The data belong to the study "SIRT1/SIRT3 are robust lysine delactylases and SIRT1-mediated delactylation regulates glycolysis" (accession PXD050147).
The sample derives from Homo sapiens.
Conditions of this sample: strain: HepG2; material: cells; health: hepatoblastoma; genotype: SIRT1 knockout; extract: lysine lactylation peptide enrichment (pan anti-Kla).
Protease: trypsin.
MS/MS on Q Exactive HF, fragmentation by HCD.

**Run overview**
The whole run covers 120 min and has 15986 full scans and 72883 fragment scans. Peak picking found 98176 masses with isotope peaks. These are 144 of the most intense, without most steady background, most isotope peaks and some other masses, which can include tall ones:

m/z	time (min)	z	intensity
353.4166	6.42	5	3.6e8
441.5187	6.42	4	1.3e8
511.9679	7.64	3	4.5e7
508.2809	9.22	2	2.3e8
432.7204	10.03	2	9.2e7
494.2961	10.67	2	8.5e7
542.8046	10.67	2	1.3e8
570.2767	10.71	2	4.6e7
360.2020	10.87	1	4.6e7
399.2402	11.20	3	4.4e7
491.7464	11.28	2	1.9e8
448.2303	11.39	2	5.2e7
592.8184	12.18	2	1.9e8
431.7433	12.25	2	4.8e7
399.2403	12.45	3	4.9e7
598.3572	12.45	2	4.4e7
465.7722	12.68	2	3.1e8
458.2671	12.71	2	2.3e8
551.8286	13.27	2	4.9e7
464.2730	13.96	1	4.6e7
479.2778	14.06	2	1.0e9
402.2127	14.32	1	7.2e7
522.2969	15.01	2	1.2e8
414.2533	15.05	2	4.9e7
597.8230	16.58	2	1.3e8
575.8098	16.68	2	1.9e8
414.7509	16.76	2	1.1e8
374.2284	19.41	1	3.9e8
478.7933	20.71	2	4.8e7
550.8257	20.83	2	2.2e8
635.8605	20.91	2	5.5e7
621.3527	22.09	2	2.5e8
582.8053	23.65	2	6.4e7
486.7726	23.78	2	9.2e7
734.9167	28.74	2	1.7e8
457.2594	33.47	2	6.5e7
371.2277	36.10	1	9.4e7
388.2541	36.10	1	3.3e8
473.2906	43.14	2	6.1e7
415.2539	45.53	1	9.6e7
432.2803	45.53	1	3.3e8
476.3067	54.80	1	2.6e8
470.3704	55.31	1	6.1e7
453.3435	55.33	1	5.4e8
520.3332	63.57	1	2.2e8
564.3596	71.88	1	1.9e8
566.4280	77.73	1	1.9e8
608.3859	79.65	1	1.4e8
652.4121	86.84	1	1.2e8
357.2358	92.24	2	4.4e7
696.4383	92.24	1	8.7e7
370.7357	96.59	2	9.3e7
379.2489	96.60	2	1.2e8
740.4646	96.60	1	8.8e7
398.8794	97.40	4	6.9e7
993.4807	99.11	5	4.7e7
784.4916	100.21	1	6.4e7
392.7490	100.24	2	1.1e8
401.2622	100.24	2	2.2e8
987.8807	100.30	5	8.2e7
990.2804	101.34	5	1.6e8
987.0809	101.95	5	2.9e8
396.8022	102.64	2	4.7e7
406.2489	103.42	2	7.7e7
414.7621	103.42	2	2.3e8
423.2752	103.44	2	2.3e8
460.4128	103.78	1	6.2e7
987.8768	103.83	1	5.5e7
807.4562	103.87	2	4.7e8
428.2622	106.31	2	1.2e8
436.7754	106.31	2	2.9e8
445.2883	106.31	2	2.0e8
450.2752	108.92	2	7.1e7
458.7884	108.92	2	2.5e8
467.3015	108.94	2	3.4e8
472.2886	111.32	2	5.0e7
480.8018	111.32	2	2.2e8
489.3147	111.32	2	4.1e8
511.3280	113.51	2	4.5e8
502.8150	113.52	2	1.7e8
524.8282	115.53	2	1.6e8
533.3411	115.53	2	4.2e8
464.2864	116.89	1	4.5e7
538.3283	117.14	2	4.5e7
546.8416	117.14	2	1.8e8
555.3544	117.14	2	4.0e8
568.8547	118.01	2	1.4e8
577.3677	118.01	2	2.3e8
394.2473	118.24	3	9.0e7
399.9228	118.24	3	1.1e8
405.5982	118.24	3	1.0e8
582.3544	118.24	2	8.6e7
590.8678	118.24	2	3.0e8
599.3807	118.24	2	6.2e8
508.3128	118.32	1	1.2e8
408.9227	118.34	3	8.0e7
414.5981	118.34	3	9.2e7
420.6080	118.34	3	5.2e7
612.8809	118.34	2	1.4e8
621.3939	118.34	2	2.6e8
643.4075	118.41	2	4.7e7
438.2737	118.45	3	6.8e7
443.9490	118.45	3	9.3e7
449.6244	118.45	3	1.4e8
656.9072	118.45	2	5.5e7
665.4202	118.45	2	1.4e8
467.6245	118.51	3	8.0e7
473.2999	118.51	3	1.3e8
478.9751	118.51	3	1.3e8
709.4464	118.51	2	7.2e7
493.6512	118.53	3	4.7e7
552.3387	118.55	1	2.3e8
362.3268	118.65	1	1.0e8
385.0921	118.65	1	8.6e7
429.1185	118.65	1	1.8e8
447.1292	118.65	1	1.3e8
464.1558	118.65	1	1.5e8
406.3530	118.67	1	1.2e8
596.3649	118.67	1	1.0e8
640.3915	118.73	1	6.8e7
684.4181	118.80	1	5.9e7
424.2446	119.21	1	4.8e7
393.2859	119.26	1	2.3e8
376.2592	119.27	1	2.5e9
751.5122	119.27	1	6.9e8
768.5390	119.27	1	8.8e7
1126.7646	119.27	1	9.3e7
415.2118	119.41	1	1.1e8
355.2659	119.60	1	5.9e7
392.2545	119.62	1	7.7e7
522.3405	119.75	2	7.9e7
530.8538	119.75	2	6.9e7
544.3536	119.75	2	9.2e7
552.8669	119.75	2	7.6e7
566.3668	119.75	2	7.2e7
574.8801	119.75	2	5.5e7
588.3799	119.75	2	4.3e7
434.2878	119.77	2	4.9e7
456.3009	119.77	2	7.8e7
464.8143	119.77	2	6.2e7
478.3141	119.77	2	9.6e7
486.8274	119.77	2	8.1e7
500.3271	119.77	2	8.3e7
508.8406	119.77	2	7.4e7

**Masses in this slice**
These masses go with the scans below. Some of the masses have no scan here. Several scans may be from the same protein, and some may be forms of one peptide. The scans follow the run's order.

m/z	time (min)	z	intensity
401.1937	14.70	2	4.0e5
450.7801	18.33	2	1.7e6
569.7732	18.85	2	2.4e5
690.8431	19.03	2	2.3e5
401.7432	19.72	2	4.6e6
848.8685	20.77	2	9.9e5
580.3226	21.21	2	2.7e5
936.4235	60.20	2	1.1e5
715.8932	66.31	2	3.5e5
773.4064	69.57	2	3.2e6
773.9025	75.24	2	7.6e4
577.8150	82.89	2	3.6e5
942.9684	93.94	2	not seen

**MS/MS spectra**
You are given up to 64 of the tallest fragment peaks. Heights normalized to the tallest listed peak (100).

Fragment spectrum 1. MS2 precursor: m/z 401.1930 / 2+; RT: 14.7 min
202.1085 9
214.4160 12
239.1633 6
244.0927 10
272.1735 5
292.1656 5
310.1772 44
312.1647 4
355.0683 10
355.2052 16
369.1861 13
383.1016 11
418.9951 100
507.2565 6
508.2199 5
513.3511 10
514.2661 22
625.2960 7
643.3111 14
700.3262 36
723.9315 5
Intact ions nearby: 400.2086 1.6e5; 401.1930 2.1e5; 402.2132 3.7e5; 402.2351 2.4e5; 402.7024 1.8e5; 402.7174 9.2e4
Peak assignments: 244.0927 -> GEG internal, 292.1656 -> y2-18, 310.1772 -> y2, 514.2661 -> y4, 625.2960 -> y5-18, 643.3111 -> y5, 700.3262 -> y6
Candidate sequences:
- TGEGFYK (prob. 0.95)
Source protein: Hydroxyacyl-coenzyme A dehydrogenase, mitochondrial (HADH, Q16836)

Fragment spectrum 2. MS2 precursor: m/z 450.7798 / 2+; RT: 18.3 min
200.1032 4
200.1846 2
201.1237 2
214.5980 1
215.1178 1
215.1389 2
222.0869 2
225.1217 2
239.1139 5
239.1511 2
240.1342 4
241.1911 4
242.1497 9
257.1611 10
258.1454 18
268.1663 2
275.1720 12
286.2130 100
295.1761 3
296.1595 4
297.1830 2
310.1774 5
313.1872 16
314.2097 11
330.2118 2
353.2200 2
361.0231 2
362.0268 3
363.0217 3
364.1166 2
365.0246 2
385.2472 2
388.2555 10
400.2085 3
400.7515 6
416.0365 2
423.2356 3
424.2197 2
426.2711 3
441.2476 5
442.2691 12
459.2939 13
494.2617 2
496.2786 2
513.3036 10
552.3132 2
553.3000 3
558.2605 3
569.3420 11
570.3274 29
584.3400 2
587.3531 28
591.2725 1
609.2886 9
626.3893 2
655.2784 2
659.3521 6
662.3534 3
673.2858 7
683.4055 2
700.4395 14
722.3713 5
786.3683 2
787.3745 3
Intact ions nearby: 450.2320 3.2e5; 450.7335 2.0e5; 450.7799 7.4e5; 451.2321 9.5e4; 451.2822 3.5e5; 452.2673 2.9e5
Peak assignments: 200.1032 -> QA internal, 242.1497 -> IQ internal, 257.1611 -> y2-18, 258.1454 -> y2-17, 275.1720 -> y2, 286.2130 -> a2, 297.1830 -> b2-17, 313.1872 -> IQA internal, 314.2097 -> b2, 388.2555 -> y3, 426.2711 -> IQAL internal, 441.2476 -> QALQ internal, 442.2691 -> b3, 459.2939 -> y4, 496.2786 -> b4-17, 513.3036 -> b4, 570.3274 -> y5-17, 587.3531 -> y5, 626.3893 -> b5, 683.4055 -> y6-17, 700.4395 -> y6
Candidate sequences:
- K(lac)IQALQK (prob. 0.80)
- K(lac)LQALQK (prob. 0.10)
Leucine and isoleucine cannot be told apart here.
Source protein: Coiled-coil domain-containing protein 6 (CCDC6, Q16204) (or a close relative)

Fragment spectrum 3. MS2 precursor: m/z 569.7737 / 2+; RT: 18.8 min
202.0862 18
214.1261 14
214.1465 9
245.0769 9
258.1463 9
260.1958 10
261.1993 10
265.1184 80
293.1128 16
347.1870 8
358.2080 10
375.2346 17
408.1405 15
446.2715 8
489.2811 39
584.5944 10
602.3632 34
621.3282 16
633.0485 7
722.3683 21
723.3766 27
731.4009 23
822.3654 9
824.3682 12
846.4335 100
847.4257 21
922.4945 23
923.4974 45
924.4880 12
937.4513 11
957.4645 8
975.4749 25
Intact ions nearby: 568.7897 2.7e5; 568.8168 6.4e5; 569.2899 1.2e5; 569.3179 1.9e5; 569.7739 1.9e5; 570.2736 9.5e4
Peak assignments: 245.0769 -> ED internal, 265.1184 -> a2, 293.1128 -> b2, 358.2080 -> y2-17, 375.2346 -> y2, 408.1405 -> b3, 489.2811 -> y3, 602.3632 -> y4, 731.4009 -> y5, 846.4335 -> y6, 957.4645 -> y7-18, 975.4749 -> y7
Candidate sequences:
- YEDEINK(lac)R (prob. 0.75)
- none of these (prob. 0.25)
Source protein: Keratin, type II cytoskeletal 8 (KRT8, P05787) (or a close relative), if the peptide is right

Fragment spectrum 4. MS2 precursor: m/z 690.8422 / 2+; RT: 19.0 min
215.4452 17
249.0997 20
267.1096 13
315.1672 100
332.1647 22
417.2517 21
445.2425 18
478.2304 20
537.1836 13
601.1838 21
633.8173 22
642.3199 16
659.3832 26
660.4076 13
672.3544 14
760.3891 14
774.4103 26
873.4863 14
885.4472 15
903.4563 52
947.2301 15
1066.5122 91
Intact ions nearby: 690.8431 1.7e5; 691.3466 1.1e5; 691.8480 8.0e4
Peak assignments: 315.1672 -> b2, 417.2517 -> y3, 478.2304 -> b3, 537.1836 -> YEDE internal, 633.8173 -> y9^2, 659.3832 -> y5, 774.4103 -> y6, 885.4472 -> y7-18, 903.4563 -> y7, 1066.5122 -> y8
Candidate sequences:
- NK(lac)YEDEINKR (prob. 0.75)
- none of these (prob. 0.25)
Source protein: Keratin, type II cytoskeletal 8 (KRT8, P05787) (or a close relative), if the peptide is right

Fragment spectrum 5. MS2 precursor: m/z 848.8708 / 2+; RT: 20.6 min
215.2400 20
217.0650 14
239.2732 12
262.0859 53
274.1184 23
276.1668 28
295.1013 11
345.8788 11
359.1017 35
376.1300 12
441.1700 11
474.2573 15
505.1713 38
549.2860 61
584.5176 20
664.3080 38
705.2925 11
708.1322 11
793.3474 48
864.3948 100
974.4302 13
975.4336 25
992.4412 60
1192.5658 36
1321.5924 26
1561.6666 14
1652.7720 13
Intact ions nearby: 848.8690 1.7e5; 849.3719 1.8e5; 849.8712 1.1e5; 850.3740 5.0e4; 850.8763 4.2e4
Peak assignments: 262.0859 -> b2, 276.1668 -> y2, 359.1017 -> b3-17, 376.1300 -> b3, 441.1700 -> b4-64, 505.1713 -> b4, 549.2860 -> y4, 664.3080 -> y5, 705.2925 -> b5, 793.3474 -> y6, 864.3948 -> y7, 974.4302 -> y8-18, 975.4336 -> y8-17, 992.4412 -> y8, 1192.5658 -> y9, 1321.5924 -> y10
Candidate sequences:
- M(ox)NNEK(lac)QAEDC(cam)ITR (prob. 0.90)
Source protein: Glutathione S-transferase LANCL1 (LANCL1, O43813)

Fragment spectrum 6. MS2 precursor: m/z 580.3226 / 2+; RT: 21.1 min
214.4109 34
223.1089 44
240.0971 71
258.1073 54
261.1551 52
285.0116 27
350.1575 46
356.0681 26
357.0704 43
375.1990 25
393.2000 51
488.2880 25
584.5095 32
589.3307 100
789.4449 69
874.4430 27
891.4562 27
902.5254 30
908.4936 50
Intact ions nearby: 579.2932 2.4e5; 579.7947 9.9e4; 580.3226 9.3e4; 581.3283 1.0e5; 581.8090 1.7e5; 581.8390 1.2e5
Peak assignments: 240.0971 -> b2-18, 258.1073 -> b2, 261.1551 -> y2, 375.1990 -> y3, 488.2880 -> y4, 589.3307 -> y5, 789.4449 -> y6, 902.5254 -> y7
Candidate sequences:
- EQIK(lac)TLNNK (prob. 0.90)
Source protein: Keratin, type II cytoskeletal 8 (KRT8, P05787) (or a close relative)

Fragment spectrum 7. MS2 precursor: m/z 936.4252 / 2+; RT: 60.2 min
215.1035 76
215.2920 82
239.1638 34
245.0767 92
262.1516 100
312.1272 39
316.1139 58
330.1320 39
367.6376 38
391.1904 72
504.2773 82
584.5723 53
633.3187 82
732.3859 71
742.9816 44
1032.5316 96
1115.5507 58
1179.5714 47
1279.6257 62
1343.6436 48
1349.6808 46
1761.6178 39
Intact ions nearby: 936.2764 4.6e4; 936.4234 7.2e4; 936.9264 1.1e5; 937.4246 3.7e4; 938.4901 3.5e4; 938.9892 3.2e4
Peak assignments: 215.1035 -> b2, 262.1516 -> y2, 316.1139 -> DEA internal, 330.1320 -> b3, 391.1904 -> y3, 504.2773 -> y4, 633.3187 -> y5, 732.3859 -> y6
Candidate sequences:
- DVDEAYMN(deam)K(lac)VELESR picked at isotope +1 (prob. 0.90)
Source protein: Keratin, type II cytoskeletal 8 (KRT8, P05787) (or a close relative)

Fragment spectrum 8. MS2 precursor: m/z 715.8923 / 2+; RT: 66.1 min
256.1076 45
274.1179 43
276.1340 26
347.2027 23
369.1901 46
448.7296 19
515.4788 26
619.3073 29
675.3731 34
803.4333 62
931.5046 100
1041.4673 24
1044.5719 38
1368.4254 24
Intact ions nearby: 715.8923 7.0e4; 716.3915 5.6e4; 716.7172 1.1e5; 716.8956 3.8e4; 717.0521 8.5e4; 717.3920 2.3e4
Peak assignments: 256.1076 -> b2-18, 274.1179 -> b2, 347.2027 -> y3, 369.1901 -> b3-18, 675.3731 -> y5, 803.4333 -> y6, 931.5046 -> y7, 1044.5719 -> y8
Candidate sequences:
- WSLLQQQK(lac)TAR (prob. 0.75)
- none of these (prob. 0.25)
Source protein: Keratin, type II cytoskeletal 8 (KRT8, P05787) (or a close relative), if the peptide is right

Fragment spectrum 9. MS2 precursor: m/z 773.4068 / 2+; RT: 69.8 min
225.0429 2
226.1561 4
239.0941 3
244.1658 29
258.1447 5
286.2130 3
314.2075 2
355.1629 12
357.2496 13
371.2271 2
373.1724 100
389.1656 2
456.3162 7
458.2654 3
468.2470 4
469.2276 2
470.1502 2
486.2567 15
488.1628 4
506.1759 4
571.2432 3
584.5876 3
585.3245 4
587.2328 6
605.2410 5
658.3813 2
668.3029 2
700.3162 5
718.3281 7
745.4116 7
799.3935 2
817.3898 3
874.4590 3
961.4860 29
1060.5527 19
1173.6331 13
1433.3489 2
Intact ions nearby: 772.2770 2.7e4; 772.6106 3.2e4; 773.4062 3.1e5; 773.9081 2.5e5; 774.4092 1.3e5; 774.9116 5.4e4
Peak assignments: 226.1561 -> y2-18, 244.1658 -> y2, 258.1447 -> GK(lac) internal, 286.2130 -> K(lac)L-28 internal, 314.2075 -> K(lac)L internal, 355.1629 -> b3-18, 357.2496 -> y3, 371.2271 -> GK(lac)L internal, 373.1724 -> b3, 389.1656 -> SSDV internal, 456.3162 -> y4, 468.2470 -> b4-18, 469.2276 -> b4-17, 486.2567 -> b4, 585.3245 -> b5, 658.3813 -> y6, 745.4116 -> y7, 874.4590 -> y8, 961.4860 -> y9, 1060.5527 -> y10, 1173.6331 -> y11
Candidate sequences:
- DGK(lac)LVSESSDVLPK (prob. 0.75)
- none of these (prob. 0.25)
Source protein: Keratin, type II cytoskeletal 8 (KRT8, P05787) (or a close relative), if the peptide is right

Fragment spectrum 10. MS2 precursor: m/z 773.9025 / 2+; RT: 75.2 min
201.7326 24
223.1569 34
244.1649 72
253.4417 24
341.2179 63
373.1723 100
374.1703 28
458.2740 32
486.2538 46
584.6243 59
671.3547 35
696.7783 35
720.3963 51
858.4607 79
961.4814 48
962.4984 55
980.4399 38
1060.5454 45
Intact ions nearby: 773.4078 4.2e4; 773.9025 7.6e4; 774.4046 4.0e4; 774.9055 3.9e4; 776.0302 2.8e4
Peak assignments: 244.1649 -> y2, 373.1723 -> b3, 486.2538 -> b4, 961.4814 -> y9, 1060.5454 -> y10
Candidate sequences:
- DGK(lac)LVSESSDVLPK picked at isotope +1 (prob. 0.40)
- none of these (prob. 0.60)
Source protein: Keratin, type II cytoskeletal 8 (KRT8, P05787) (or a close relative), if the peptide is right

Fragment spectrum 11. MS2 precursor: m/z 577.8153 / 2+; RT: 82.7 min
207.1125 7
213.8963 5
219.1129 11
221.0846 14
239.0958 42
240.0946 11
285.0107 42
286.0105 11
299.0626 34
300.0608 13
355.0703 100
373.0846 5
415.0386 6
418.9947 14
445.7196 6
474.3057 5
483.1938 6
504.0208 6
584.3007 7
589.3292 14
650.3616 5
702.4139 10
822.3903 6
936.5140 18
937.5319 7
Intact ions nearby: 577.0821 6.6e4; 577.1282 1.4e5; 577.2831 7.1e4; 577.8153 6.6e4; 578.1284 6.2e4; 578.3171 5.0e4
Peak assignments: 219.1129 -> b2, 474.3057 -> y3, 589.3292 -> y4, 702.4139 -> y5, 936.5140 -> y7
Candidate sequences:
- FASFIDK(lac)VR (prob. 0.40)
- none of these (prob. 0.60)
Source protein: Keratin, type II cytoskeletal 8 (KRT8, P05787) (or a close relative), if the peptide is right

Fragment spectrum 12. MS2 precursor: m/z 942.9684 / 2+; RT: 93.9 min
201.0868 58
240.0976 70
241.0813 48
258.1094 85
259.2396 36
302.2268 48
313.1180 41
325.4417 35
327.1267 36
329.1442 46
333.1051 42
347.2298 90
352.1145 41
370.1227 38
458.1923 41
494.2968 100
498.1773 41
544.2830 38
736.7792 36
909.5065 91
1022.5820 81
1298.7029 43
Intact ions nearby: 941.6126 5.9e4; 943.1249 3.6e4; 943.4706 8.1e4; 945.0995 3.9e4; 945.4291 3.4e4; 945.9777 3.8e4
Peak assignments: 201.0868 -> b2, 240.0976 -> EQ-18 internal, 258.1094 -> EQ internal, 329.1442 -> b3, 347.2298 -> y2, 458.1923 -> b4, 494.2968 -> y3, 909.5065 -> y7, 1022.5820 -> y8, 1298.7029 -> y10
Candidate sequences:
- AEQEEEFISNTLFK(lac)K (prob. 0.80)
- AEQEEEFISNTLFKK(lac) (prob. 0.05)
These differ only in where the modification sits.
Source protein: Coiled-coil domain-containing protein 6 (CCDC6, Q16204)

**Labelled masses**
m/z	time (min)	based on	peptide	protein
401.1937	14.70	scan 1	TGEGFYK	HADH
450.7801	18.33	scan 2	K(lac)IQALQK (I or L uncertain)	CCDC6 (or a close relative)
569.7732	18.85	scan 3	YEDEINK(lac)R (uncertain)	KRT8 (or a close relative), if the peptide is right
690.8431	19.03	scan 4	NK(lac)YEDEINKR (uncertain)	KRT8 (or a close relative), if the peptide is right
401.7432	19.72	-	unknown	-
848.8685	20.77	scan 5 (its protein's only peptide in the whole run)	M(ox)NNEK(lac)QAEDC(cam)ITR	LANCL1 (rests on one peptide)
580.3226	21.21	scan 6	EQIK(lac)TLNNK	KRT8 (or a close relative)
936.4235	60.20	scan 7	DVDEAYMN(deam)K(lac)VELESR picked at isotope +1	KRT8 (or a close relative)
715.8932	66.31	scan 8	WSLLQQQK(lac)TAR (uncertain)	KRT8 (or a close relative), if the peptide is right
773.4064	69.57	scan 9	DGK(lac)LVSESSDVLPK (uncertain)	KRT8 (or a close relative), if the peptide is right
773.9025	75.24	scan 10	DGK(lac)LVSESSDVLPK picked at isotope +1 (only a guess)	KRT8 (or a close relative), if the peptide is right
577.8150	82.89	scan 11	FASFIDK(lac)VR (only a guess)	KRT8 (or a close relative), if the peptide is right
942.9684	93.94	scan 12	AEQEEEFISNTLFK(lac)K (site uncertain)	CCDC6

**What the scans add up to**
- Scans 2 and 12: 2 peptides of Coiled-coil domain-containing protein 6 (CCDC6, Q16204). These scans cover residues 105-125 of its 474 residues. 1 of the peptides could also come from a close relative.
- Scans 6 and 7: 2 peptides of Keratin, type II cytoskeletal 8 (KRT8, P05787). These scans cover residues 93-101 and 199-213 of its 483 residues. 1 of the peptides could also come from a close relative. Scans 3, 4, 8, 9, 10 and 11 may belong here too.